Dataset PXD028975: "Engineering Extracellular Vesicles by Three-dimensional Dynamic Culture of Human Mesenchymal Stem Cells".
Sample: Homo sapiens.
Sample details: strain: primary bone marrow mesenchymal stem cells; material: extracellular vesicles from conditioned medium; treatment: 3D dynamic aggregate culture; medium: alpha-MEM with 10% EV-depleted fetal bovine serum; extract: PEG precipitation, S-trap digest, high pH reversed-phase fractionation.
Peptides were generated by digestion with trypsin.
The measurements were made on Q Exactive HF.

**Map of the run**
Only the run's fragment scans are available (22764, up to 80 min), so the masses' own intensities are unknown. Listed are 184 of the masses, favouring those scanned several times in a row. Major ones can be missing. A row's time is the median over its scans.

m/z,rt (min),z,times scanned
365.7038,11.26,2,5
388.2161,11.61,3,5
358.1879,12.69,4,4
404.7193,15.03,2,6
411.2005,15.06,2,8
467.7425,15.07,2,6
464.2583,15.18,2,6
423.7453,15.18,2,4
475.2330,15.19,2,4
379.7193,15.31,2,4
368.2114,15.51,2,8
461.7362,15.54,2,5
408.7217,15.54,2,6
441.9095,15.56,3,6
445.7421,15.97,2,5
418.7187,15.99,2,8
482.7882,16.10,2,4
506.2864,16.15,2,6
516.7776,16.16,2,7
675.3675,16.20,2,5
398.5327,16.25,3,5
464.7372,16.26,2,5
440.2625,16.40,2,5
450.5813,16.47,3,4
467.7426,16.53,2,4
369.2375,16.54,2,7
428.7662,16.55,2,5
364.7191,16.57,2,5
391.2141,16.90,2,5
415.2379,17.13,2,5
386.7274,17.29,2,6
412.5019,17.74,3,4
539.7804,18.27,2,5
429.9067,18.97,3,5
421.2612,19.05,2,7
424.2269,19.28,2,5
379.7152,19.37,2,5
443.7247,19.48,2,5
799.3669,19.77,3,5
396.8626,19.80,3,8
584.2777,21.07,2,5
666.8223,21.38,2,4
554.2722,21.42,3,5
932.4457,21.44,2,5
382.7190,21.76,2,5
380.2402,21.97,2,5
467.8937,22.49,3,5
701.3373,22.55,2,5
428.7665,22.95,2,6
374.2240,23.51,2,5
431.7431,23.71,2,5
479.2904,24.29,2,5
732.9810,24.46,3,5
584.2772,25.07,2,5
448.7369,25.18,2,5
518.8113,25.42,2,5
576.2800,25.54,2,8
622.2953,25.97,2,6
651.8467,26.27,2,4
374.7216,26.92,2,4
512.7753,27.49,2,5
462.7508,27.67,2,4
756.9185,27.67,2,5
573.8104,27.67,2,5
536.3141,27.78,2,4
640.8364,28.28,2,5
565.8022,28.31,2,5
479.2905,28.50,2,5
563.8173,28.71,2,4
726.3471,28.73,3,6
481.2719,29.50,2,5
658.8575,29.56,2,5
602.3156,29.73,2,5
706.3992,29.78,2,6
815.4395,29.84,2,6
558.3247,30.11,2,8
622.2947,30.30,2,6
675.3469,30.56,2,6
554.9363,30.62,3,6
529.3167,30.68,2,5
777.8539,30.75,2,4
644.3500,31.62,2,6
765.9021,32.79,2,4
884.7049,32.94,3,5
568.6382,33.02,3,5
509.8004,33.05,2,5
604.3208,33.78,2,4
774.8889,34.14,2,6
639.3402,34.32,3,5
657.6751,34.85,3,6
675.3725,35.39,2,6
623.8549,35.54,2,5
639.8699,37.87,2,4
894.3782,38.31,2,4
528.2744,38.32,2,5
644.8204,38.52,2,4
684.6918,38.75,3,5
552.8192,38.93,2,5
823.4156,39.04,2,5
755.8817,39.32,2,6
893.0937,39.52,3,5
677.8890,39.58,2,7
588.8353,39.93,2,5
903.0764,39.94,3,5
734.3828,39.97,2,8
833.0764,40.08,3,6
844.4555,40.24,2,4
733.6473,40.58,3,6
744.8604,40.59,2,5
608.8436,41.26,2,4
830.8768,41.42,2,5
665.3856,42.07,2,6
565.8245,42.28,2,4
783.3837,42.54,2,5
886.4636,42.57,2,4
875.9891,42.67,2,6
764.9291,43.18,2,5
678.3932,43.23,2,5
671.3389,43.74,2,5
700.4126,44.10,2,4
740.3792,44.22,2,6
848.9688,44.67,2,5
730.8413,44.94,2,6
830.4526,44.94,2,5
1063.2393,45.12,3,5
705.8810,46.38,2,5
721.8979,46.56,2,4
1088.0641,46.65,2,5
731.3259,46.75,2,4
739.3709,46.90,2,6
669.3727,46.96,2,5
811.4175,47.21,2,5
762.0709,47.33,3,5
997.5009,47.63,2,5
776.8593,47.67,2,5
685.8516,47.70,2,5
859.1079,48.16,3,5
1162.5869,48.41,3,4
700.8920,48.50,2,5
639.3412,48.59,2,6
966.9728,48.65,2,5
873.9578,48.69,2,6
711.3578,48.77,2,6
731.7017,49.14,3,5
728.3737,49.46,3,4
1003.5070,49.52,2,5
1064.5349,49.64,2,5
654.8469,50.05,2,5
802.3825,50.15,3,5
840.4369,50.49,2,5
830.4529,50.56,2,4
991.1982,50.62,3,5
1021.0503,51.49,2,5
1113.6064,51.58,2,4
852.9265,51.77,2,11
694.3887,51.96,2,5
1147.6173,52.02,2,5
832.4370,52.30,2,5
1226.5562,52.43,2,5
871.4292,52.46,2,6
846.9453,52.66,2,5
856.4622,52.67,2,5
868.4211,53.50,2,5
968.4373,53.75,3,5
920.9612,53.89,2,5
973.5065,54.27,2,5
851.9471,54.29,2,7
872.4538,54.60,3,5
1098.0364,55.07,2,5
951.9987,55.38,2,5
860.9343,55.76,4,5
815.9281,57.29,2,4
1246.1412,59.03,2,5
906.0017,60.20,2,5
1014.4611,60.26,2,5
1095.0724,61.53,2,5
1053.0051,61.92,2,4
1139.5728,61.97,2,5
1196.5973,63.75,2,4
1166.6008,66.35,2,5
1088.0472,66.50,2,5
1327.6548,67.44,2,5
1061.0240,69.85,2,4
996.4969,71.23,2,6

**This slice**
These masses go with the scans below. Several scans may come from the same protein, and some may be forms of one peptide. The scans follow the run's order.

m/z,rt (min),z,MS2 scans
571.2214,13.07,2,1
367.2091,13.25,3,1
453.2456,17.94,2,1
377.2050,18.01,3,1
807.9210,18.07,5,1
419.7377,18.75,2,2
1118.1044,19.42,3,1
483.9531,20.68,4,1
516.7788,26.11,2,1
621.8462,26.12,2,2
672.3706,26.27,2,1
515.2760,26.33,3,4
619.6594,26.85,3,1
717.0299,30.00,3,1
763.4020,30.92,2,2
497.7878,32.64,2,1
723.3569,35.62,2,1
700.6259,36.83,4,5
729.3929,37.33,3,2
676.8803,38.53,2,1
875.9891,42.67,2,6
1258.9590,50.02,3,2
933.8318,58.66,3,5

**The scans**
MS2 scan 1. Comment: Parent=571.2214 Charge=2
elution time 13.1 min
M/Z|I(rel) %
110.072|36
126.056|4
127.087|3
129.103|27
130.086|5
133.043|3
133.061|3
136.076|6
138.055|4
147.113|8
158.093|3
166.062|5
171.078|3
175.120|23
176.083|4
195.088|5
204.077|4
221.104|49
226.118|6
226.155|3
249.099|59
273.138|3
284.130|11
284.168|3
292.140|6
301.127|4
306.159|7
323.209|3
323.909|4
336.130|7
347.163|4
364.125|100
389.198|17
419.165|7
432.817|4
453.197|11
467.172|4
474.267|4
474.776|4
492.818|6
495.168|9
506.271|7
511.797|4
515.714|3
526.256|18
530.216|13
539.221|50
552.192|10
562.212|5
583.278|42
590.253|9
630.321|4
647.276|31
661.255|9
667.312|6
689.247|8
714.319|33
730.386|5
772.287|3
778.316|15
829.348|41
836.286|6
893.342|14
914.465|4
Assignment: (pyro)-QHDMGHM(ox)MR, secure, 98%
Protein: Fibronectin (FN1, P02751)
Identified fragments: 364.13 = b3 | 249.10 = b2 | 539.22 = prec-CH4SO^2+ | 221.10 = a2 | 583.28 = y5-CH4SO | 829.35 = y7-CH4SO | 110.07 = imm. H | 714.32 = y6-CH4SO | 647.28 = y5 | 175.12 = y1 | 526.26 = y4-CH4SO | 389.20 = y3-CH4SO | 778.32 = y6 | 893.34 = y7 | 453.20 = y3 | 552.19 = b5 | 495.17 = b4 | 661.26 = a6 | 590.25 = y4 | 689.25 = b6 | 306.16 = y2 | 336.13 = a3 | 836.29 = b7 | 195.09 = int(GH) | 562.21 = prec-H2O^2+ | 467.17 = a4 | 158.09 = y1-NH3 | 515.71 = y8^2+ | 772.29 = b7-CH4SO

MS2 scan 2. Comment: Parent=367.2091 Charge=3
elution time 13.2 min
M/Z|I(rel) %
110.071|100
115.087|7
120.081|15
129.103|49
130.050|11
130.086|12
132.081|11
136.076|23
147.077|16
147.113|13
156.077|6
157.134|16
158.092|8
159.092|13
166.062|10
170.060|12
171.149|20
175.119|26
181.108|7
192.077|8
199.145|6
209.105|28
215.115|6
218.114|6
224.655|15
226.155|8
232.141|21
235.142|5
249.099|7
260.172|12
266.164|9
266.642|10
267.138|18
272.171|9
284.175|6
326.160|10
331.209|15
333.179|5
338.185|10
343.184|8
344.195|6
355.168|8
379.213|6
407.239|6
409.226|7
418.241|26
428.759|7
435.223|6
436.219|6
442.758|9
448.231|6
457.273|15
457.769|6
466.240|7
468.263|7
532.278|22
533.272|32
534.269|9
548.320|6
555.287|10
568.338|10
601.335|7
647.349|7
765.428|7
Assignment: WRPKNSVGR, secure, 99%
Protein: Fibronectin (FN1, P02751)
Identified fragments: 175.12 = y1 | 418.24 = y4 | 532.28 = y5 | 232.14 = y2 | 331.21 = y3 | 457.27 = y8^2+ | 159.09 = imm. W | 568.34 = b4 | 266.64 = y5^2+ | 326.16 = b2-NH3 | 343.18 = b2 | 158.09 = y1-NH3 | 215.12 = y2-NH3 | 379.21 = y7^2+ | 333.18 = b5-NH3^2+

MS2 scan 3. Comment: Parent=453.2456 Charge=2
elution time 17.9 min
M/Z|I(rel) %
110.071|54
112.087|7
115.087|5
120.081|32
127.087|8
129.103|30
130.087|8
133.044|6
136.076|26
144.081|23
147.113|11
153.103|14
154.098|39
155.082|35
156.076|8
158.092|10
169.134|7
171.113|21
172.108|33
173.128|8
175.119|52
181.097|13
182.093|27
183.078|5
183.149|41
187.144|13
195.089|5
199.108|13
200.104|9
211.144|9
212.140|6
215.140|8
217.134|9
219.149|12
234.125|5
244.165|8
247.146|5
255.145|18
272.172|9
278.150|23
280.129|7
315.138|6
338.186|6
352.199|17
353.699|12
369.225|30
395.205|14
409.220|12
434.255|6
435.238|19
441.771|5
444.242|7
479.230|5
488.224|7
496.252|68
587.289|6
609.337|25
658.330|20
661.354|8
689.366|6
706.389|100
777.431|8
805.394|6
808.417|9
Assignment: QAPITGYR, secure, 99%
Protein: Fibronectin (FN1, P02751)
Identified fragments: 706.39 = y6 | 496.25 = y4 | 175.12 = y1 | 172.11 = a2 | 182.09 = b2-H2O | 136.08 = imm. Y | 609.34 = y5 | 395.21 = y3 | 353.70 = y6^2+ | 158.09 = y1-NH3 | 200.10 = b2 | 777.43 = y7 | 280.13 = b3-NH3 | 112.09 = imm. R-NH3 | 444.24 = prec-H2O^2+ | 689.37 = y6-NH3 | 338.19 = y2 | 479.23 = y4-NH3 | 183.08 = b2-NH3

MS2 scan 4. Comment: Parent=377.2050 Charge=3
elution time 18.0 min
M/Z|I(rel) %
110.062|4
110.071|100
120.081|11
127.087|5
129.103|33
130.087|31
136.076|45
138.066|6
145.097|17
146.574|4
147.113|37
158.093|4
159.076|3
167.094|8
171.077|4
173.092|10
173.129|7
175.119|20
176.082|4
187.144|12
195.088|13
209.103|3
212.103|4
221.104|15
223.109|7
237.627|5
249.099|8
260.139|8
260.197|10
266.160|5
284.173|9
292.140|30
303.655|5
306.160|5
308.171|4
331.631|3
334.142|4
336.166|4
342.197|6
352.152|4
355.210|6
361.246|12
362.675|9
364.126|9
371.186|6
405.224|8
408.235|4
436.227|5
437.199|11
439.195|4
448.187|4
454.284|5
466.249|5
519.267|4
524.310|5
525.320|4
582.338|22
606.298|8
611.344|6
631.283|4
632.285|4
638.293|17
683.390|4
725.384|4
Assignment: PGHLNSYTIK, secure, 99%
Protein: Fibronectin (FN1, P02751)
Identified fragments: 110.07 = imm. H | 136.08 = imm. Y | 147.11 = y1 | 129.10 = y1-H2O | 130.09 = y1-NH3 | 292.14 = b3 | 195.09 = int(GH) | 361.25 = y3 | 260.20 = y2 | 167.09 = int(GH-CO) | 606.30 = b6 | 260.14 = b5^2+ | 405.22 = b4 | 611.34 = y5 | 127.09 = a2 | 303.66 = b6^2+ | 524.31 = y4 | 725.38 = y6 | 352.15 = int(SYT) | 146.57 = b3^2+ | 308.17 = int(GHL) | 519.27 = b5 | 334.14 = int(SYT-H2O)

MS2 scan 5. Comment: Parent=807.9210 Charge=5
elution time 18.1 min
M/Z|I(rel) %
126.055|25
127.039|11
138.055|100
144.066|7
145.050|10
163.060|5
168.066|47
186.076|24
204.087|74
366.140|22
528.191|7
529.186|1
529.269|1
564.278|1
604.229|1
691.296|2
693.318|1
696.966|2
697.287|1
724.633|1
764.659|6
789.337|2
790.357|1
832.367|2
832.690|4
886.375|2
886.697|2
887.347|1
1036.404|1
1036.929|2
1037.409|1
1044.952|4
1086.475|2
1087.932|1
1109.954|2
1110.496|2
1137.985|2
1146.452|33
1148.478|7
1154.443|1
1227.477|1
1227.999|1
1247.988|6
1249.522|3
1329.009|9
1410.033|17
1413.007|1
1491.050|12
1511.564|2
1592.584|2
Assignment: unidentified

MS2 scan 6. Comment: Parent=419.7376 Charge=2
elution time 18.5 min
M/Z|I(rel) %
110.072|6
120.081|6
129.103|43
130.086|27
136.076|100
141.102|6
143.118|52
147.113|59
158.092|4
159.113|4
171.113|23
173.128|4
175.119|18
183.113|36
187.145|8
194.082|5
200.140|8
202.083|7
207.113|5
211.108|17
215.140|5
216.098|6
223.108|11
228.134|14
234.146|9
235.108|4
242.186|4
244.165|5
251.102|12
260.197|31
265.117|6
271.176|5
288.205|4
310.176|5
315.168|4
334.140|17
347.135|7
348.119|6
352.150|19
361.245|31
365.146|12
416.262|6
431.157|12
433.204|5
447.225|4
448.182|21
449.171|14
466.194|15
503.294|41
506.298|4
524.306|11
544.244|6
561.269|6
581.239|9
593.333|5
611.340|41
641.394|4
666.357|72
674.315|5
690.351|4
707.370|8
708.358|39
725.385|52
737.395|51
Compared with scan 4, the neutral mass is about 291.13 Da lighter. Shared peaks include scan 4's y1, y2, y3, y4, y5 and y6. Moved by the same mass: scan 4's b5 to 228.13 (b2 here), b6 to 315.17 (b3 here).
Assignment: LNSYTIK, secure, 99%
Protein: Fibronectin (FN1, P02751)
Identified fragments: 136.08 = imm. Y | 147.11 = y1 | 725.39 = y6 | 129.10 = y1-H2O | 611.34 = y5 | 708.36 = y6-NH3 | 361.25 = y3 | 260.20 = y2 | 130.09 = y1-NH3 | 352.15 = int(SYT) | 334.14 = int(SYT-H2O) | 211.11 = b2-NH3 | 466.19 = int(NSYT) | 228.13 = b2 | 251.10 = int(SY) | 365.15 = int(NSY) | 524.31 = y4 | 223.11 = int(SY-CO) | 187.15 = int(TI-CO) | 200.14 = a2 | 707.37 = y6-H2O | 347.14 = int(NSY-H2O) | 202.08 = int(NS) | 561.27 = b5-H2O | 265.12 = int(YT) | 593.33 = y5-H2O | 215.14 = int(TI) | 242.19 = y2-H2O | 315.17 = b3 | 506.30 = y4-H2O

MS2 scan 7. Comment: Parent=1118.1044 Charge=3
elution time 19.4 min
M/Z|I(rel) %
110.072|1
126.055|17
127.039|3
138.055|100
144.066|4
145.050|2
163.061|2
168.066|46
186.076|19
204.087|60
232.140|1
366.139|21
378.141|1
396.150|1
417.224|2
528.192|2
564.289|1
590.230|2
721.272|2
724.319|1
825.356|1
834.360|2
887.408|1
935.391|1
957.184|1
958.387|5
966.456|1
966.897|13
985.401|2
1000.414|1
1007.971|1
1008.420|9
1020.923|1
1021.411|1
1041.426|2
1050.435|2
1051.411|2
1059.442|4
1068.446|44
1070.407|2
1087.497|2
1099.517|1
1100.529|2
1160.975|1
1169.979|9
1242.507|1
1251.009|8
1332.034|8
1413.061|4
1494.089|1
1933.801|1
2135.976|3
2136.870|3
Assignment: HEEGHMLN(HexNAc3Hex5)C(cam)TC(cam)FGQGR, probable, 90%
Protein: Fibronectin (FN1, P02751)
Identified fragments: 138.06 = HexNAc fragment oxonium | 204.09 = HexNAc oxonium | 168.07 = HexNAc-2H2O oxonium | 1068.45 = Y1^2+ | 366.14 = HexHexNAc oxonium | 186.08 = HexNAc-H2O oxonium | 966.90 = Y0^2+ | 1169.98 = Y2^2+ | 1332.03 = Y4^2+ | 1251.01 = Y3^2+ | 144.07 = HexNAc fragment oxonium | 1413.06 = Y5^2+ | 528.19 = Hex2HexNAc oxonium | 834.36 = b7 | 721.27 = b6 | 590.23 = b5 | 985.40 = y8 | 417.22 = y4 | 825.36 = y7 | 110.07 = imm. H | 396.15 = b3 | 232.14 = y2 | 564.29 = y5 | 724.32 = y6 | 378.14 = b3-H2O

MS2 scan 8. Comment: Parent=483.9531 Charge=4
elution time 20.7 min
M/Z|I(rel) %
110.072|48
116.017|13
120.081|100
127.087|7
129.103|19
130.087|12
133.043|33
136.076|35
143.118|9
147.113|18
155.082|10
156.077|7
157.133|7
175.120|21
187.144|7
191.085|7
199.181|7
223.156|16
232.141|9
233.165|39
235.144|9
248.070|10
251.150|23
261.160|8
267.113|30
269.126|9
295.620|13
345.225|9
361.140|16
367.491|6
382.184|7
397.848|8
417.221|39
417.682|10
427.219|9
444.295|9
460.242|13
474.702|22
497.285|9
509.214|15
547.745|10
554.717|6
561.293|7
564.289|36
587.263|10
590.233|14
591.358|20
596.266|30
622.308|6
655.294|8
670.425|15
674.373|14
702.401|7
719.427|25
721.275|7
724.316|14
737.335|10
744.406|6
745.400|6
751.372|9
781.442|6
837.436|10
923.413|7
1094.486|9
Assignment: HEEGHMLNC(cam)TC(cam)FGQGR, secure, 99%
Protein: Fibronectin (FN1, P02751)
Identified fragments: 120.08 = imm. F | 110.07 = imm. H | 417.22 = y4 | 564.29 = y5 | 133.04 = imm. C(cam) | 474.70 = b8^2+ | 175.12 = y1 | 361.14 = b6^2+ | 590.23 = b5 | 724.32 = y6 | 295.62 = b5^2+ | 417.68 = b7^2+ | 232.14 = y2 | 721.28 = b6 | 554.72 = b9^2+

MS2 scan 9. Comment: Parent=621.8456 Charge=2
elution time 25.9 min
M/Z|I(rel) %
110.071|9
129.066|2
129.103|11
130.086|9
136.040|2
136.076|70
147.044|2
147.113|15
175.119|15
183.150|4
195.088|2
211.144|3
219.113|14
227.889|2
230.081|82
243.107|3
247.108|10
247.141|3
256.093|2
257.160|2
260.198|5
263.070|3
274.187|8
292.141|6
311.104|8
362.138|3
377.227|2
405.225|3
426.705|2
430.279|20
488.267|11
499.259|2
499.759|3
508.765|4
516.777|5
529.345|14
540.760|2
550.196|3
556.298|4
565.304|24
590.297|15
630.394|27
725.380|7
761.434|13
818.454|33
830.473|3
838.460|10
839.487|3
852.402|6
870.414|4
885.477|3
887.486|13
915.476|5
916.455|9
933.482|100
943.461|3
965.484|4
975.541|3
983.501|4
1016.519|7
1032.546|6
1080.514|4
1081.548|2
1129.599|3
Relative to scan 4, this peptide measures about 113.08 Da heavier. Recurring here: scan 4's y1, y2 and y6. Shifted by that mass: scan 4's b3 to 405.23 (b4 here).
Assignment: IPGHLNSYTIK, secure, 99%
Protein: Fibronectin (FN1, P02751)
Identified fragments: 136.08 = imm. Y | 565.30 = y10^2+ | 147.11 = y1 | 129.10 = y1-H2O | 488.27 = y8^2+ | 838.46 = y7 | 130.09 = y1-NH3 | 110.07 = imm. H | 725.38 = y6 | 1032.55 = y9 | 292.14 = int(PGH) | 516.78 = y9^2+ | 260.20 = y2 | 556.30 = y10-H2O^2+ | 965.48 = b9-H2O | 183.15 = a2 | 983.50 = b9 | 405.23 = b4 | 1129.60 = y10 | 211.14 = b2 | 377.23 = a4

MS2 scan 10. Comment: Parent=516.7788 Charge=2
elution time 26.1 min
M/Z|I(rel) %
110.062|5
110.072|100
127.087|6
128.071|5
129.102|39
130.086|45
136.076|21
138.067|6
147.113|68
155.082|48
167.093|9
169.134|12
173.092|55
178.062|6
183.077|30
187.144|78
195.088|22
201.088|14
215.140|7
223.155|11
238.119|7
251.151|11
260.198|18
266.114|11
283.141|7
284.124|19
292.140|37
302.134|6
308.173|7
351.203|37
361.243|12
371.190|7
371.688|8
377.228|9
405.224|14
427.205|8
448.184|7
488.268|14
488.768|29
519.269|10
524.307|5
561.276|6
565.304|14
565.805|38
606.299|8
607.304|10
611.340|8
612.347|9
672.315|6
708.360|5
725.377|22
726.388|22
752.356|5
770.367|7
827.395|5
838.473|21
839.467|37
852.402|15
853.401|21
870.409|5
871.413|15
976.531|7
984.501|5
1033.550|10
Relative to scan 4, this peptide measures about 97.05 Da lighter. The peaks in common include scan 4's y1, y2, y3, y4, y5 and y6. Moved by the same mass: scan 4's b3 to 195.09 (b2 here), b4 to 308.17 (b3 here).
Assignment: GHLNSYTIK, secure, 99%
Protein: Fibronectin (FN1, P02751)
Identified fragments: 110.07 = imm. H | 147.11 = y1 | 130.09 = y1-NH3 | 129.10 = y1-H2O | 195.09 = b2 | 725.38 = y6 | 136.08 = imm. Y | 838.47 = y7 | 260.20 = y2 | 488.27 = y8^2+ | 361.24 = y3 | 167.09 = a2 | 611.34 = y5 | 308.17 = b3 | 672.32 = b6 | 524.31 = y4 | 708.36 = y6-NH3

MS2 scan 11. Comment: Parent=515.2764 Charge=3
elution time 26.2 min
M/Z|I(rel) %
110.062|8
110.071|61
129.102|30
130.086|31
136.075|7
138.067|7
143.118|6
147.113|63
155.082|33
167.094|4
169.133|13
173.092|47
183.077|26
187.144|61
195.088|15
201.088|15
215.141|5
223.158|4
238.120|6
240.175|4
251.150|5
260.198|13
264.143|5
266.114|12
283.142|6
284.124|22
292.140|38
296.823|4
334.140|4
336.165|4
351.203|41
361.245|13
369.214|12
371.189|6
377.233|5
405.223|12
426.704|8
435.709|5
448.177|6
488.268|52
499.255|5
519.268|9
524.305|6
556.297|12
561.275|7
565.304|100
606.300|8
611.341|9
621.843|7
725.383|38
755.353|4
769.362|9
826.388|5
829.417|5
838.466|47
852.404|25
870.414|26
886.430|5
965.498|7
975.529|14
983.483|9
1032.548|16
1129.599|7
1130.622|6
Relative to scan 9, the neutral mass is about 301.13 Da heavier. The peaks in common include that scan's y1, y2, y6, y7, y8^2+, y9, y10 and y10^2+.
Assignment: EATIPGHLNSYTIK, secure, 99%
Protein: Fibronectin (FN1, P02751)
Identified fragments: 565.30 = y10^2+ | 147.11 = y1 | 110.07 = imm. H | 187.14 = int(TI-CO) | 488.27 = y8^2+ | 838.47 = y7 | 173.09 = a2 | 725.38 = y6 | 292.14 = int(PGH) | 155.08 = int(PG) | 130.09 = y1-NH3 | 129.10 = y1-H2O | 183.08 = b2-H2O | 284.12 = b3-H2O | 1032.55 = y9 | 201.09 = b2 | 195.09 = int(GH) | 975.53 = y8 | 260.20 = y2 | 361.25 = y3 | 369.21 = int(TIPG) | 405.22 = int(IPGH) | 556.30 = y10-H2O^2+ | 611.34 = y5 | 519.27 = int(PGHLN) | 606.30 = int(PGHLNS) | 136.08 = imm. Y | 1129.60 = y10 | 621.84 = y11^2+ | 524.31 = y4 | 215.14 = int(TI) | 251.15 = int(HL) | 167.09 = int(GH-CO)

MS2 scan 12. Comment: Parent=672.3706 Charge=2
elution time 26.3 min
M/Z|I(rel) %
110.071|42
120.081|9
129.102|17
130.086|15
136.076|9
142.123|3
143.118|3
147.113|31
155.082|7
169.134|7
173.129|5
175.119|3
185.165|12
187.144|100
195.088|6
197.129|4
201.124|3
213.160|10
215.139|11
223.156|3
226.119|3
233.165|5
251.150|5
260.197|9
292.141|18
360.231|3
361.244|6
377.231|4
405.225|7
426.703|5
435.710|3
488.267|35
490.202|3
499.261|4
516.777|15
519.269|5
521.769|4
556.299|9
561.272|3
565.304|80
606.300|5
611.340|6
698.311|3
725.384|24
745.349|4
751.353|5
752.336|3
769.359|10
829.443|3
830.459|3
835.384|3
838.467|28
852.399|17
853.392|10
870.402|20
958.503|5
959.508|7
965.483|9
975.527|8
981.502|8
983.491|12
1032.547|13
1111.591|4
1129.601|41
Compared with scan 9, this peptide measures about 101.05 Da heavier. Recurring here: that scan's y2, y6, y7, y8^2+, y9, y9^2+, y10 and y10^2+.
Assignment: TIPGHLNSYTIK, secure, 99%
Protein: Fibronectin (FN1, P02751)
Identified fragments: 187.14 = a2 | 565.30 = y10^2+ | 110.07 = imm. H | 1129.60 = y10 | 488.27 = y8^2+ | 147.11 = y1 | 838.47 = y7 | 725.38 = y6 | 292.14 = int(PGH) | 129.10 = y1-H2O | 516.78 = y9^2+ | 130.09 = y1-NH3 | 1032.55 = y9 | 983.49 = b9 | 215.14 = b2 | 260.20 = y2 | 136.08 = imm. Y | 556.30 = y10-H2O^2+ | 965.48 = b9-H2O | 975.53 = y8 | 405.23 = int(IPGH) | 155.08 = int(PG) | 611.34 = y5 | 361.24 = y3 | 195.09 = int(GH) | 251.15 = int(HL) | 606.30 = int(PGHLNS) | 519.27 = int(PGHLN) | 958.50 = y8-NH3 | 197.13 = b2-H2O | 1111.59 = y10-H2O | 223.16 = int(HL-CO)

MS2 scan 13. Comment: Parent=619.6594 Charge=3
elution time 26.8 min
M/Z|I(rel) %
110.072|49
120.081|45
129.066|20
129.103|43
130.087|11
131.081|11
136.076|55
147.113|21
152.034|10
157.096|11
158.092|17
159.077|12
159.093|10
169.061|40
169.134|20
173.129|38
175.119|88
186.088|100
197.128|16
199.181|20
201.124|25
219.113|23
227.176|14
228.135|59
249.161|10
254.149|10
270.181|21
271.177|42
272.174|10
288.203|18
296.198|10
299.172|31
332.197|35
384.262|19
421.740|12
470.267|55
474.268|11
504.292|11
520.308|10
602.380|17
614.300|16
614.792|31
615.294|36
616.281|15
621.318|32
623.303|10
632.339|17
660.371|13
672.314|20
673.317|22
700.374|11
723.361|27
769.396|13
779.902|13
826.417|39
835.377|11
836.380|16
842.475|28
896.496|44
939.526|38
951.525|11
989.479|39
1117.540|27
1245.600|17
Assignment: GQLISIQQYGHQEVTR, secure, 99%
Protein: Fibronectin (FN1, P02751)
Identified fragments: 186.09 = b2 | 175.12 = y1 | 136.08 = imm. Y | 110.07 = imm. H | 271.18 = a3 | 169.06 = b2-NH3 | 826.42 = y7 | 989.48 = y8 | 173.13 = int(IS-CO) | 615.29 = y10-NH3^2+ isotope | 299.17 = b3 | 614.79 = y10-NH3^2+ | 1117.54 = y9 | 723.36 = y12^2+ | 201.12 = int(IS) | 199.18 = int(LI-CO) | 632.34 = y5 | 158.09 = a2 | 1245.60 = y10 | 614.30 = y10-H2O^2+ | 227.18 = int(LI) | 779.90 = y13^2+ | 769.40 = y6 | 623.30 = y10^2+

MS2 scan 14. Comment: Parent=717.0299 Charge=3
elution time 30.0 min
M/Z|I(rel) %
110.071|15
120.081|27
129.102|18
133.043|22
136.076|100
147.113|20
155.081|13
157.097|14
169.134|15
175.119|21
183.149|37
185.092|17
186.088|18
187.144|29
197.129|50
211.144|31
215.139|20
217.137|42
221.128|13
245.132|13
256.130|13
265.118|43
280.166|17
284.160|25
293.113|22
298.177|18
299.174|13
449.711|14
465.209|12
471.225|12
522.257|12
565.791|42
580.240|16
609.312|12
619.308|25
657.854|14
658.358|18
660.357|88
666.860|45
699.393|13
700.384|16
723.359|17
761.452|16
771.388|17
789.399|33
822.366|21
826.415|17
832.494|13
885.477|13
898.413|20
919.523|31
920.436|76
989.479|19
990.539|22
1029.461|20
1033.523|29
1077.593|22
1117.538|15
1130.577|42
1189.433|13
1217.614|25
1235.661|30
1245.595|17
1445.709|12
Relative to scan 13, the neutral mass is about 292.11 Da heavier. Recurring here: that scan's y1, y7, y8, y9, y10 and y12^2+.
Assignment: YEGQLISIQQYGHQEVTR, probable, 90%
Protein: Fibronectin (FN1, P02751)
Identified fragments: 136.08 = imm. Y | 265.12 = a2 | 293.11 = b2 | 175.12 = y1 | 989.48 = y8 | 771.39 = y13-NH3^2+ | 826.42 = y7 | 723.36 = y12^2+ | 1245.60 = y10 | 110.07 = imm. H | 1117.54 = y9 | 299.17 = int(GQL) | 1445.71 = y12

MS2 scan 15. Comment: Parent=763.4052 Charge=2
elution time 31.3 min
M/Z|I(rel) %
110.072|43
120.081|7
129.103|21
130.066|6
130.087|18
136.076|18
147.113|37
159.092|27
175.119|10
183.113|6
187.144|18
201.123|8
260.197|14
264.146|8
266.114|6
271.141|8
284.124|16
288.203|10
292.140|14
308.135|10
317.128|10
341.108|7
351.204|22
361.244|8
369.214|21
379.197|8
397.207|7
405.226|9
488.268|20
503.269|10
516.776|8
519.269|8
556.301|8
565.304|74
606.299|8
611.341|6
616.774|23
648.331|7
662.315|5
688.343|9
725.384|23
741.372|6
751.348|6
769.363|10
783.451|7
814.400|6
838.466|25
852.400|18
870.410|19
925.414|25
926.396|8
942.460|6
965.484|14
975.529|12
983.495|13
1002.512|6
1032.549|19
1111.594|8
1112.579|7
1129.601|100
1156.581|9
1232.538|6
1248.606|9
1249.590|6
Compared with scan 11, this peptide measures about 18.01 Da lighter. The peaks in common include scan 11's y5, y6, y7, y8, y8^2+, y9, y10 and y10^2+.
Assignment: EAT(-h2o)IPGHLNSYTIK, uncertain, 55% / E(-h2o)ATIPGHLNSYTIK, outside chance, 30%
Localization is not certain.
Protein: Fibronectin (FN1, P02751)
Identified fragments (top candidate): 1129.60 = y10 | 565.30 = y10^2+ | 110.07 = imm. H | 147.11 = y1 | 838.47 = y7 | 725.38 = y6 | 351.20 = int(T(-h2o)IPG) | 369.21 = a4 | 129.10 = y1-H2O | 488.27 = y8^2+ | 1032.55 = y9 | 130.09 = y1-NH3 | 136.08 = imm. Y | 284.12 = b3 | 260.20 = y2 | 292.14 = int(PGH) | 975.53 = y8 | 405.23 = int(IPGH) | 688.34 = b7 | 1248.61 = b12-H2O | 519.27 = int(PGHLN) | 1111.59 = y10-H2O | 516.78 = y9^2+ | 361.24 = y3 | 606.30 = int(PGHLNS) | 556.30 = y10-H2O^2+ | 379.20 = b4-H2O | 397.21 = b4 | 1112.58 = y10-NH3 | 611.34 = y5 | 266.11 = b3-H2O | 1249.59 = b12-NH3

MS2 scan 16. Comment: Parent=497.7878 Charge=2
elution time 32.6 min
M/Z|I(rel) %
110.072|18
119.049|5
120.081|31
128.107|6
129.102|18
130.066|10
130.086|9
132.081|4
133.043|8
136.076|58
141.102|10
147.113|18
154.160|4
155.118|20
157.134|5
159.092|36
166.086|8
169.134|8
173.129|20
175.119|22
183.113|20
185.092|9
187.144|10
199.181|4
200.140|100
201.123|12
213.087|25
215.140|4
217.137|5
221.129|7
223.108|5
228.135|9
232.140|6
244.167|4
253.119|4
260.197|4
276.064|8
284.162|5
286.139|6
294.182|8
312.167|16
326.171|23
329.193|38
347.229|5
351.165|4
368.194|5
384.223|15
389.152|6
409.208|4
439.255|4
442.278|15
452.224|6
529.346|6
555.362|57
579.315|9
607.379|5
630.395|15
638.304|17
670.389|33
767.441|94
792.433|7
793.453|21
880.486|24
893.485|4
Assignment: NIPDLLPGR, secure, 99%
Protein: Fibronectin (FN1, P02751)
Identified fragments: 200.14 = a2 | 767.44 = y7 | 555.36 = y5 | 329.19 = y3 | 670.39 = y6 | 213.09 = int(PD) | 326.17 = int(IPD) | 175.12 = y1 | 312.17 = y3-NH3 | 442.28 = y4 | 384.22 = y7^2+ | 185.09 = int(PD-CO) | 228.14 = b2 | 232.14 = y2 | 439.26 = int(IPDL)

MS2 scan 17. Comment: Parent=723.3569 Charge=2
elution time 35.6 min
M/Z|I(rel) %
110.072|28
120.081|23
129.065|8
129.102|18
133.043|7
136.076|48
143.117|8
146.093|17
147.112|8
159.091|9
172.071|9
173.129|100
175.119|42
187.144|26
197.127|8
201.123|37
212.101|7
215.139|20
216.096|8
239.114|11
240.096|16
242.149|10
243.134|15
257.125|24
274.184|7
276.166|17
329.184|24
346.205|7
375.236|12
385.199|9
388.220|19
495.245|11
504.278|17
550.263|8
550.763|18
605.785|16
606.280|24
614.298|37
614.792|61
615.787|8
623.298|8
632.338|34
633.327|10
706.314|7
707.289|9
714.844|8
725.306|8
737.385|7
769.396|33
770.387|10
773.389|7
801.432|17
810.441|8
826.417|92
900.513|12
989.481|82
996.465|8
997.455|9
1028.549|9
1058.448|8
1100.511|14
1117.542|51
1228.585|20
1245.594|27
Compared with scan 13, the neutral mass is about 411.26 Da lighter. Shared peaks include that scan's y1, y5, y6, y7, y8, y9, y10 and y10^2+.
Assignment: SIQQYGHQEVTR, probable, 90%
Protein: Fibronectin (FN1, P02751)
Identified fragments: 173.13 = a2 | 826.42 = y7 | 989.48 = y8 | 614.79 = y10-NH3^2+ | 1117.54 = y9 | 136.08 = imm. Y | 175.12 = y1 | 201.12 = b2 | 614.30 = y10-H2O^2+ | 632.34 = y5 | 769.40 = y6 | 110.07 = imm. H | 1245.59 = y10 | 257.13 = int(QQ) | 329.18 = b3 | 1228.59 = y10-NH3 | 550.76 = y9-NH3^2+ | 504.28 = y4 | 276.17 = y2 | 1100.51 = y9-NH3 | 375.24 = y3 | 495.25 = y8^2+ | 242.15 = int(IQ) | 385.20 = y6^2+ | 623.30 = y10^2+ | 714.84 = prec-NH3^2+ | 550.26 = y9-H2O^2+

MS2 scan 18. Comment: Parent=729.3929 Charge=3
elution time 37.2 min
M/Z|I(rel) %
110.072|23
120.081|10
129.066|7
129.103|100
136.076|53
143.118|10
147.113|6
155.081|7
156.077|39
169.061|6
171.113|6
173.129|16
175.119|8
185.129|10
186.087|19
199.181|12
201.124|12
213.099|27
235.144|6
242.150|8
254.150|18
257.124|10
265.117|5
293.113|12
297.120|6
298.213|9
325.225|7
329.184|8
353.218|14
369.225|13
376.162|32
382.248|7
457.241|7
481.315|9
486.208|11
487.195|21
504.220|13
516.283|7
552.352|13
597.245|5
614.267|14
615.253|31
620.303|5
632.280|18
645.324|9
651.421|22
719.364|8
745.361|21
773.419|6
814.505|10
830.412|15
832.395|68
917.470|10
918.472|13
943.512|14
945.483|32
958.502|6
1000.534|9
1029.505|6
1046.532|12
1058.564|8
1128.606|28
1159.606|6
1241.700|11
Assignment: GLKPGVVYEGQLISIQQYGH, secure, 99%
Protein: Fibronectin (FN1, P02751)
Identified fragments: 832.40 = y7 | 136.08 = imm. Y | 156.08 = y1 | 376.16 = y3 | 945.48 = y8 | 615.25 = y5-NH3 | 1128.61 = b11 | 213.10 = y2 | 110.07 = imm. H | 651.42 = b7 | 487.20 = y4-NH3 | 745.36 = y6 | 186.09 = int(GQ) | 632.28 = y5 | 254.15 = int(PGV) | 173.13 = int(IS-CO) | 353.22 = int(PGVV) | 504.22 = y4 | 552.35 = b6 | 293.11 = int(YE) | 201.12 = int(IS) | 1241.70 = b12 | 486.21 = y4-H2O | 257.12 = int(QQ) | 143.12 = a2 | 645.32 = int(PGVVYE) | 1058.56 = y9 | 242.15 = int(QL) | 329.18 = int(SIQ) | 155.08 = int(PG) | 516.28 = int(PGVVY) | 382.25 = int(KPGV) | 457.24 = int(SIQQ) | 171.11 = b2 | 265.12 = int(YE-CO)

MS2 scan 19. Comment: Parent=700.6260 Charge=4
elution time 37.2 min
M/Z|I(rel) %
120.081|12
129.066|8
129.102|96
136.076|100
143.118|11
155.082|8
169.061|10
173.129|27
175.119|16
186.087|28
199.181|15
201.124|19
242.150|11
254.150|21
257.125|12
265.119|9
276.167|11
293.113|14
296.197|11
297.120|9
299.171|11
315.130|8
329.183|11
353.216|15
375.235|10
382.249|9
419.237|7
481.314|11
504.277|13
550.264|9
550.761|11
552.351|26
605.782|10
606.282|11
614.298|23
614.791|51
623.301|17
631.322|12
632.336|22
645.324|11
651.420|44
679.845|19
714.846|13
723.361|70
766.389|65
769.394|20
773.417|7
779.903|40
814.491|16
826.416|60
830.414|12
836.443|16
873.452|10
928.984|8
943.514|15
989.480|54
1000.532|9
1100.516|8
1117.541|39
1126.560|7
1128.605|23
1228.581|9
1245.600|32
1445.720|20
Relative to scan 18, this peptide measures about 613.32 Da heavier. The peaks in common include that scan's b6, b7 and b11. Moved by the same mass: scan 18's y1 to 769.39 (y6 here), y2 to 826.42 (y7 here), y3 to 989.48 (y8 here), y4 to 1117.54 (y9 here), y5 to 1245.60 (y10 here).
Assignment: GLKPGVVYEGQLISIQQYGHQEVTR, secure, 99%
Protein: Fibronectin (FN1, P02751)
Identified fragments: 136.08 = imm. Y | 723.36 = y12^2+ | 826.42 = y7 | 989.48 = y8 | 614.79 = y10-NH3^2+ | 651.42 = b7 | 779.90 = y13^2+ | 1117.54 = y9 | 1245.60 = y10 | 186.09 = int(GQ) | 173.13 = int(IS-CO) | 552.35 = b6 | 614.30 = y10-H2O^2+ | 1128.61 = b11 | 632.34 = y5 | 254.15 = int(PGV) | 769.39 = y6 | 1445.72 = y12 | 201.12 = int(IS) | 679.85 = y11^2+ | 623.30 = y10^2+ | 175.12 = y1 | 836.44 = y14^2+ | 353.22 = int(PGVV) | 293.11 = int(YE) | 504.28 = y4 | 714.85 = y12-NH3^2+ | 257.13 = int(QQ) | 276.17 = y2 | 550.76 = y9-NH3^2+ | 329.18 = int(SIQ) | 143.12 = a2 | 299.17 = int(GQL) | 645.32 = int(PGVVYE) | 242.15 = int(QL) | 375.24 = y3 | 1228.58 = y10-NH3 | 265.12 = int(YE-CO) | 297.12 = int(EGQ-H2O) | 550.26 = y9-H2O^2+ | 155.08 = int(PG) | 315.13 = int(EGQ) | 1100.52 = y9-NH3 | 928.98 = y16^2+

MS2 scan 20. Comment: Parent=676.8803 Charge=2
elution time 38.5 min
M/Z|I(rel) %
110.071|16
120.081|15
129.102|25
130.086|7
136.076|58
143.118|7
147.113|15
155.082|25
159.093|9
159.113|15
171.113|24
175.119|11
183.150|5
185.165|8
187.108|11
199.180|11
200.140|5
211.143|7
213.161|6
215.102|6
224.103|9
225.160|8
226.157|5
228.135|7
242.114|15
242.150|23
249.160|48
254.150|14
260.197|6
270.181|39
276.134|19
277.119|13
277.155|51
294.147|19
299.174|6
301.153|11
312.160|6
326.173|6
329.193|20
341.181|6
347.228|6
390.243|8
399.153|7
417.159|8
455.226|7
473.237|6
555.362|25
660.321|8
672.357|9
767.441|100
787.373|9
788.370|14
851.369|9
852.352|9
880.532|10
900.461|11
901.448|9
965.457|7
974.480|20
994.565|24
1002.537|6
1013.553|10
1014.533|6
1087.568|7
Compared with scan 16, this peptide measures about 358.19 Da heavier. Shared peaks include that scan's y1, y3, y5 and y7.
Assignment: ATSVNIPDLLPGR, secure, 99%
Protein: Fibronectin (FN1, P02751)
Identified fragments: 767.44 = y7 | 155.08 = b2-H2O | 555.36 = y5 | 994.57 = y9 | 329.19 = y3 | 242.11 = b3-H2O | 175.12 = y1 | 301.15 = int(SVN) | 880.53 = y8 | 455.23 = b5-H2O | 326.17 = int(IPD) | 341.18 = b4-H2O | 473.24 = b5

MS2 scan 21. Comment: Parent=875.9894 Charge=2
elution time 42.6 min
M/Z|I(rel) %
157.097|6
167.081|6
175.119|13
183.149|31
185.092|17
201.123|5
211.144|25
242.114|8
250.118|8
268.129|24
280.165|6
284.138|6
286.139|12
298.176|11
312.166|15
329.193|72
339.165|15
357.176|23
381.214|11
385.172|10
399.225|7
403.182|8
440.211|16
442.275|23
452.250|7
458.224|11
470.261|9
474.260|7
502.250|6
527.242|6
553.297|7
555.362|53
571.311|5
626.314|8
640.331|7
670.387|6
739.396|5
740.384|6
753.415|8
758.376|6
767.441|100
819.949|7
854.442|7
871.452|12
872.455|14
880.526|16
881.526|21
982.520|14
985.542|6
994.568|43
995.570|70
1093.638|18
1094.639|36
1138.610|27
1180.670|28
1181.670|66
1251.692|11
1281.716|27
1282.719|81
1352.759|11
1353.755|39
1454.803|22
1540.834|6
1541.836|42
Compared with scan 20, the neutral mass is about 398.22 Da heavier. Recurring here: that scan's y1, y3, y5, y7, y8 and y9. Shifted by that mass: that scan's b5 to 871.45 (b9 here).
Assignment: LPSTATSVNIPDLLPGR, secure, 99%
Protein: Fibronectin (FN1, P02751)
Identified fragments: 767.44 = y7 | 329.19 = y3 | 555.36 = y5 | 994.57 = y9 | 183.15 = a2 | 1180.67 = y11 | 1281.72 = y12 | 211.14 = b2 | 268.13 = int(PST-H2O) | 357.18 = int(PSTA) | 442.28 = y4 | 1093.64 = y10 | 185.09 = int(PS) | 440.21 = int(NIPD) | 880.53 = y8 | 312.17 = y3-NH3 | 175.12 = y1 | 871.45 = b9 | 286.14 = int(PST) | 381.21 = b4-H2O | 298.18 = b3 | 1352.76 = y13 | 458.22 = int(PSTAT) | 470.26 = b5 | 553.30 = b6-H2O | 399.23 = b4 | 452.25 = b5-H2O | 640.33 = b7-H2O | 280.17 = b3-H2O | 157.10 = int(PS-CO) | 167.08 = int(PS-H2O) | 1540.83 = y15 | 670.39 = y6 | 571.31 = b6 | 739.40 = b8-H2O

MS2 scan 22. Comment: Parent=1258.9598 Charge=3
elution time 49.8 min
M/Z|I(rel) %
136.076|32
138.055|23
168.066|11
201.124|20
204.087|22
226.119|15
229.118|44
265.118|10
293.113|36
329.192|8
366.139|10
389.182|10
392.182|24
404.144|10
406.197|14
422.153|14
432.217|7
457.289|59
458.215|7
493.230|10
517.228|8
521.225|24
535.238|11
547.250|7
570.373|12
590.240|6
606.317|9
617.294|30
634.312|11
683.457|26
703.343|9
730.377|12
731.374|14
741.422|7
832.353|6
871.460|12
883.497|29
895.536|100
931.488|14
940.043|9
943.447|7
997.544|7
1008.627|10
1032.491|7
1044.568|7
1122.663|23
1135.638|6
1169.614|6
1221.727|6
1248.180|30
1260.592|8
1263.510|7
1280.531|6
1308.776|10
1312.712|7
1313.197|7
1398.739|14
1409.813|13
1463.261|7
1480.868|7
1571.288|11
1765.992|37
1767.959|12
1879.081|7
Assignment: VEYELSEEGDEPQYLDLPSTATSVNIPDLLPGRK, secure, 99%
Protein: Fibronectin (FN1, P02751)
Identified fragments: 895.54 = y8 | 457.29 = y4 | 229.12 = b2 | 1765.99 = y17 | 293.11 = int(EY) | 136.08 = imm. Y | 617.29 = int(PQYLD) | 1248.18 = y23^2+ | 883.50 = y17^2+ | 683.46 = y6 | 521.23 = b4 | 392.18 = b3 | 1122.66 = y10 | 201.12 = a2 | 226.12 = int(PQ) | 406.20 = int(YEL) | 1398.74 = y26^2+ | 1409.81 = y13 | 730.38 = int(PQYLDL) | 570.37 = y5 | 634.31 = b5 | 1571.29 = y29^2+ | 535.24 = int(EYEL) | 1308.78 = y12 | 1008.63 = y9 | 389.18 = int(PQY) | 493.23 = a4 | 265.12 = int(EY-CO) | 703.34 = b6-H2O | 606.32 = a5 | 940.04 = y18^2+ | 1879.08 = y18 | 1480.87 = y14 | 1312.71 = y24^2+ | 997.54 = y19^2+ | 1463.26 = y27^2+ | 1280.53 = b11 | 1221.73 = y11 | 1135.64 = y21^2+

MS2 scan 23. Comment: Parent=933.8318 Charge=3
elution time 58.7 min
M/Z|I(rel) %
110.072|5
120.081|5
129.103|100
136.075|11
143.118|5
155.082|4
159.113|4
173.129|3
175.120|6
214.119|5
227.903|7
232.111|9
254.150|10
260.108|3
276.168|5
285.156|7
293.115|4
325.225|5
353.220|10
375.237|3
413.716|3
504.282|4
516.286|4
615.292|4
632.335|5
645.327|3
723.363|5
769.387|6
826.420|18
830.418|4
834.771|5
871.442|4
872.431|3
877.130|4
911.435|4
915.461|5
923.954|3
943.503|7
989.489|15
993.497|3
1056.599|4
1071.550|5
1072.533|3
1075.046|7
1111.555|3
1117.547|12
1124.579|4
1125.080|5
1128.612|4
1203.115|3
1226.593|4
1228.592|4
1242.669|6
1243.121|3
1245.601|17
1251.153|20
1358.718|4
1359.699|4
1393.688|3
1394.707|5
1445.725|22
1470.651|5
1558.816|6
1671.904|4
Same neutral mass as scan 19, in a different charge state, but 21 min later. The peaks in common include that scan's y4, y5, y7, y8, y9, y10, y12 and y12^2+.
Assignment: GLKPGVVYEGQLISIQQYGHQEVTR, secure, 99%
Protein: Fibronectin (FN1, P02751)
Identified fragments: 1445.73 = y12 | 1251.15 = y22^2+ | 826.42 = y7 | 1245.60 = y10 | 989.49 = y8 | 1117.55 = y9 | 136.08 = imm. Y | 254.15 = int(PGV) | 353.22 = int(PGVV) | 1075.05 = y18^2+ | 1558.82 = y13 | 175.12 = y1 | 1125.08 = y19^2+ isotope | 110.07 = imm. H | 143.12 = a2 | 723.36 = y12^2+ | 632.34 = y5 | 276.17 = y2 | 516.29 = int(PGVVY) | 155.08 = int(PG) | 504.28 = y4 | 1671.90 = y14 | 1128.61 = b11 | 293.12 = int(YE) | 877.13 = y23^3+ | 1228.59 = y10-NH3 | 1124.58 = y19^2+ | 375.24 = y3 | 413.72 = y7^2+ | 645.33 = int(PGVVYE) | 993.50 = y17^2+

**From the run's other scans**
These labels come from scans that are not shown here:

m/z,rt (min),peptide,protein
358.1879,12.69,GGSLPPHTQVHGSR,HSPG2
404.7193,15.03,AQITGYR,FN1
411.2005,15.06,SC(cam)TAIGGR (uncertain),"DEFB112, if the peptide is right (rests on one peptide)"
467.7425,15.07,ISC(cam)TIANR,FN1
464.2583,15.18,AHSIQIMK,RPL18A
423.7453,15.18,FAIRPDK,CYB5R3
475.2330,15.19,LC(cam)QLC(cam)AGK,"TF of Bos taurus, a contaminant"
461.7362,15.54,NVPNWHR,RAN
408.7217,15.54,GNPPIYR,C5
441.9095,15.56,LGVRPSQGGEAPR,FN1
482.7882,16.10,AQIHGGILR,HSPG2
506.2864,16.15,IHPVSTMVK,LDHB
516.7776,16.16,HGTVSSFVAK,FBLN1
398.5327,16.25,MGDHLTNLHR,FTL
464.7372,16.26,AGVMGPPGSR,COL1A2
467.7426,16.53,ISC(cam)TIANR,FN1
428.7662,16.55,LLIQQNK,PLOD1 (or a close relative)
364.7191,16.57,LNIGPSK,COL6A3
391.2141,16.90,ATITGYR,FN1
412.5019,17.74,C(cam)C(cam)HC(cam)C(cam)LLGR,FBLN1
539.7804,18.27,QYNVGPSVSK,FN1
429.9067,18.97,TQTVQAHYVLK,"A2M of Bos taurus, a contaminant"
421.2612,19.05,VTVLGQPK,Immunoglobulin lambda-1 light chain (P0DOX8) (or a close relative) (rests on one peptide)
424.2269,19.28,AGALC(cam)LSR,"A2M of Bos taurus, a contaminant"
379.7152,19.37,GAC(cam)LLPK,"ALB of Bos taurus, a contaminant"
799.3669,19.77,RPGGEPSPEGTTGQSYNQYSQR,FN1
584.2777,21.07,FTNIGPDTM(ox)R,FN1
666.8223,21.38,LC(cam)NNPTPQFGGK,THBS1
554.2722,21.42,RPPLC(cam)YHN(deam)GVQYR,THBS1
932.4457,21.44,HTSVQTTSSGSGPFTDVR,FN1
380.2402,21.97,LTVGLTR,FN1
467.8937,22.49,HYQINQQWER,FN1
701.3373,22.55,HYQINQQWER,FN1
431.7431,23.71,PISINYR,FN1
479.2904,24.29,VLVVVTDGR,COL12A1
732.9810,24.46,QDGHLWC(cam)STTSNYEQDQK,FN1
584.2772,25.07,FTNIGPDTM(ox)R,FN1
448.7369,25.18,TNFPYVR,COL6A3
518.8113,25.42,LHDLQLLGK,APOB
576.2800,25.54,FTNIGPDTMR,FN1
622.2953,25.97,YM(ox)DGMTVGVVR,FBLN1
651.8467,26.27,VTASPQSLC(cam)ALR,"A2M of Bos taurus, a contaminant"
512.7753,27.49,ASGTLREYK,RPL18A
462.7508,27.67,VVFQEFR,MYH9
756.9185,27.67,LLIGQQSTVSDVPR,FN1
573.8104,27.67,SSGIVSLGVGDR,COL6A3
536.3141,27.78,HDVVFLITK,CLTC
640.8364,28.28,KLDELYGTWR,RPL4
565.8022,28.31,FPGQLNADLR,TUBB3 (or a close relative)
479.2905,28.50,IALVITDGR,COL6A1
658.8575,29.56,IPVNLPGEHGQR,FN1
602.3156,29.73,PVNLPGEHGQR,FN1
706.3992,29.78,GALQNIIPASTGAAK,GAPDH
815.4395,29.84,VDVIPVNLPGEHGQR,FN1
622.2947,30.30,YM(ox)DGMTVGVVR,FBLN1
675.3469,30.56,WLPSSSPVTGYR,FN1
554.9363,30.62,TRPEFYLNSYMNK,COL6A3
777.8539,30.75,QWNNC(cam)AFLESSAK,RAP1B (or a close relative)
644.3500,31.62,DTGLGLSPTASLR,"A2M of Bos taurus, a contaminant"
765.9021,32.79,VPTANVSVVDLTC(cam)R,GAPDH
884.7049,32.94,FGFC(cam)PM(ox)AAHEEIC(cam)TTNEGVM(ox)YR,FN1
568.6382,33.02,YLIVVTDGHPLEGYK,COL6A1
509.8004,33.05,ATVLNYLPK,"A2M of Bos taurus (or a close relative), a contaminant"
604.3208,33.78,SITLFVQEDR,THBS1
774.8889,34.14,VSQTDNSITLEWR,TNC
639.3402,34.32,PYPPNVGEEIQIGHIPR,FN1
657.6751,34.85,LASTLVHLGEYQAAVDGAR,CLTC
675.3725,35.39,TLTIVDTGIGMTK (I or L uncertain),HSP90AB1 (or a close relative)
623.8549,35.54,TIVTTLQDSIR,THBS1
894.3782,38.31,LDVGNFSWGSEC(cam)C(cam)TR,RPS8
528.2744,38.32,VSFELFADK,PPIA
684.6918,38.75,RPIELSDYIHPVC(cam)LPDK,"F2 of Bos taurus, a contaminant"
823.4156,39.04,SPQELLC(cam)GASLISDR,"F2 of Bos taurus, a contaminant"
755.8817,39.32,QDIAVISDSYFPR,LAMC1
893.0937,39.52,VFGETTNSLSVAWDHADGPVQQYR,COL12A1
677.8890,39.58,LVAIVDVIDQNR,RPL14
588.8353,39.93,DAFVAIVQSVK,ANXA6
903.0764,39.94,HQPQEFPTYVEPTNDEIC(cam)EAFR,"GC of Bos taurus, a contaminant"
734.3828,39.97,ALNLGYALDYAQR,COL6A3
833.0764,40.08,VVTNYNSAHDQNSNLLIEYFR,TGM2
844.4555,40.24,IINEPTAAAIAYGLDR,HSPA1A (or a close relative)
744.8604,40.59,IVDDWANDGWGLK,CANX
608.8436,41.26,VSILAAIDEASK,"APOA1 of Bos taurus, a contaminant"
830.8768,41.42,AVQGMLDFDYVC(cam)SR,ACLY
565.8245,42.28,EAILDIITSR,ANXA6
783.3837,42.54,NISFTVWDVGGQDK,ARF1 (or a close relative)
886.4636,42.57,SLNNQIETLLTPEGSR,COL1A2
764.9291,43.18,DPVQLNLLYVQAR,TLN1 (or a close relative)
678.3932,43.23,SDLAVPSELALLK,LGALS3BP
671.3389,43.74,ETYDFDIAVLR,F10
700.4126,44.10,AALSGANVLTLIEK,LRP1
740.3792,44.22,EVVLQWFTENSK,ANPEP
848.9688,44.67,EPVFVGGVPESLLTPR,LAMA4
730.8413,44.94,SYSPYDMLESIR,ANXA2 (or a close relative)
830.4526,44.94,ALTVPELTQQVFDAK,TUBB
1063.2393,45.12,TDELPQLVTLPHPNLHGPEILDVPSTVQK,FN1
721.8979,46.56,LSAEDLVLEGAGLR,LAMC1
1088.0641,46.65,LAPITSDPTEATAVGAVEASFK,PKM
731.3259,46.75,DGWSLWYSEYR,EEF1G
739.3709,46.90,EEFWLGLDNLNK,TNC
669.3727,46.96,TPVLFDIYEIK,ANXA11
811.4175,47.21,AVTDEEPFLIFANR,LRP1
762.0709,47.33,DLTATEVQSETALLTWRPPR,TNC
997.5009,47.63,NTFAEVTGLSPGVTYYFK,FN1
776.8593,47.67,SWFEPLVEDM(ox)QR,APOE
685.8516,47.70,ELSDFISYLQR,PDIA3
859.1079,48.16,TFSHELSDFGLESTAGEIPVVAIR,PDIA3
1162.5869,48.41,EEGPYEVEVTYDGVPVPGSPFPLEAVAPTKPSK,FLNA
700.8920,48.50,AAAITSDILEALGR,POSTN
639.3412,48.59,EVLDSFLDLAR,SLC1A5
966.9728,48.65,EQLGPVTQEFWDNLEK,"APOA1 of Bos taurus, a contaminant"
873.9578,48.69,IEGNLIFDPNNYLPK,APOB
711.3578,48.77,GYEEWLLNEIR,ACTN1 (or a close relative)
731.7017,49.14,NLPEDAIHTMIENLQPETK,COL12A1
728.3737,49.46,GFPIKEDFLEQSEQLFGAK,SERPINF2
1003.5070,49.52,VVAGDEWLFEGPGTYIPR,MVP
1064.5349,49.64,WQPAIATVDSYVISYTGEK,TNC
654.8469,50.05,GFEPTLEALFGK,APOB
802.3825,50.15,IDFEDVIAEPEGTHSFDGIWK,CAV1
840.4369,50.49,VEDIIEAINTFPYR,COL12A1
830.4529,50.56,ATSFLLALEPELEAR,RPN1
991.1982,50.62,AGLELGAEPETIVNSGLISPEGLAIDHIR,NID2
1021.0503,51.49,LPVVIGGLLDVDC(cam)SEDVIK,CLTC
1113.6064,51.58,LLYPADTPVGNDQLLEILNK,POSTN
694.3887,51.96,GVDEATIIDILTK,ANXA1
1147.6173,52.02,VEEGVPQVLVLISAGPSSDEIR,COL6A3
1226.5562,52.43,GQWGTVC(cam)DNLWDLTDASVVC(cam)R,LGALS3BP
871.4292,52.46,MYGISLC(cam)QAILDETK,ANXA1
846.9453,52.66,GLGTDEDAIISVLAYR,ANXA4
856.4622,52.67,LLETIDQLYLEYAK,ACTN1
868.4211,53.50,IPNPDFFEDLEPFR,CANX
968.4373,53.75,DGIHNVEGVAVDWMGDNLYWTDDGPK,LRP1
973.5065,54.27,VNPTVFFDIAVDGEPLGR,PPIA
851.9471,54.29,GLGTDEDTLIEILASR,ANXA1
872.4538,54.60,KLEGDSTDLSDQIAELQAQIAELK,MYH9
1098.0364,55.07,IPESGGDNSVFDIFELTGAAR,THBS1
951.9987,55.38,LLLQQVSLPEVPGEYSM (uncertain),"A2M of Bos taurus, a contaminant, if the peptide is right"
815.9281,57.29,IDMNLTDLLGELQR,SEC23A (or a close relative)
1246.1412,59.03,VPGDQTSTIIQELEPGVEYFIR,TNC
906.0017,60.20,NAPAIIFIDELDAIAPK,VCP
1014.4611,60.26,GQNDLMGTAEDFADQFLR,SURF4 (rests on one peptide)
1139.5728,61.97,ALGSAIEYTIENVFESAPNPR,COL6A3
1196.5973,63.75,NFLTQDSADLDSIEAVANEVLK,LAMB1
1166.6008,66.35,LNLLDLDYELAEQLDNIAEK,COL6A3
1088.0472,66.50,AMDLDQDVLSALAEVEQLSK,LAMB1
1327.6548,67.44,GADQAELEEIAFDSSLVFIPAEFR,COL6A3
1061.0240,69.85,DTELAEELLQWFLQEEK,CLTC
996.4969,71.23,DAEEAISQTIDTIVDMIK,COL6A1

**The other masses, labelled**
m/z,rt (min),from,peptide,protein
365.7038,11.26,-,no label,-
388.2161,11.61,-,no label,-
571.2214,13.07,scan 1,(pyro)-QHDMGHM(ox)MR,FN1
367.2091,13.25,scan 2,WRPKNSVGR,FN1
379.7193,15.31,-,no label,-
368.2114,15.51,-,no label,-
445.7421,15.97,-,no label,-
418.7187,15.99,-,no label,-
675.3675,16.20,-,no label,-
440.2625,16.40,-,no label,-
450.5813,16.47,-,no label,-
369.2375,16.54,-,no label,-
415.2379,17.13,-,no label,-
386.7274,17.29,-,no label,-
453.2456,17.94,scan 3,QAPITGYR,FN1
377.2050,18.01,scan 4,PGHLNSYTIK,FN1
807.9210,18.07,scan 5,no label,-
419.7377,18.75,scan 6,LNSYTIK,FN1
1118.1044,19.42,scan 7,HEEGHMLN(HexNAc3Hex5)C(cam)TC(cam)FGQGR,FN1
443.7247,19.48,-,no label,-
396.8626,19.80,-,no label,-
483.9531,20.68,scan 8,HEEGHMLNC(cam)TC(cam)FGQGR,FN1
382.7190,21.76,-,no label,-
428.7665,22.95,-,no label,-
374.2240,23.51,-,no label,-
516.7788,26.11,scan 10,GHLNSYTIK,FN1
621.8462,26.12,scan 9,IPGHLNSYTIK,FN1
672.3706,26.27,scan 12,TIPGHLNSYTIK,FN1
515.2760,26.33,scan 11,EATIPGHLNSYTIK,FN1
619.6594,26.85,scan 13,GQLISIQQYGHQEVTR,FN1
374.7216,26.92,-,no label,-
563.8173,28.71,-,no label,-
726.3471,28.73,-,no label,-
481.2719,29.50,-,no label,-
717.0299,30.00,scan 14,YEGQLISIQQYGHQEVTR,FN1
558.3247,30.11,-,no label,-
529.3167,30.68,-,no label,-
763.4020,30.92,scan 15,EAT(-h2o)IPGHLNSYTIK (site uncertain),FN1
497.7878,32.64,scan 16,NIPDLLPGR,FN1
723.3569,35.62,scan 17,SIQQYGHQEVTR,FN1
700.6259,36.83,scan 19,GLKPGVVYEGQLISIQQYGHQEVTR,FN1
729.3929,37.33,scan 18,GLKPGVVYEGQLISIQQYGH,FN1
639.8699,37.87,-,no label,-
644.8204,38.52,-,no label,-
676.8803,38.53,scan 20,ATSVNIPDLLPGR,FN1
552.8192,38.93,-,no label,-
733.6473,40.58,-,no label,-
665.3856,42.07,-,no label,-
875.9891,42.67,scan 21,LPSTATSVNIPDLLPGR,FN1
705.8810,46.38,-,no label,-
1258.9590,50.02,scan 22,VEYELSEEGDEPQYLDLPSTATSVNIPDLLPGRK,FN1
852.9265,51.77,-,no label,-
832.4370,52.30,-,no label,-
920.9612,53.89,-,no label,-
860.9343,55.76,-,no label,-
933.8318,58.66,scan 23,GLKPGVVYEGQLISIQQYGHQEVTR,FN1
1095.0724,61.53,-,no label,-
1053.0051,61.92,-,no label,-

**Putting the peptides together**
- Scans 1, 2, 3, 4, 6, 7, 8, 9, 10, 11, 12, 13, 14, 15, 16, 17, 18, 19, 20, 21, 22 and 23: 19 peptides of Fibronectin (FN1, P02751). These scans cover residues 487-495, 535-550, 645-653, 656-694, 752-785 and 835-842 of its 2477 residues.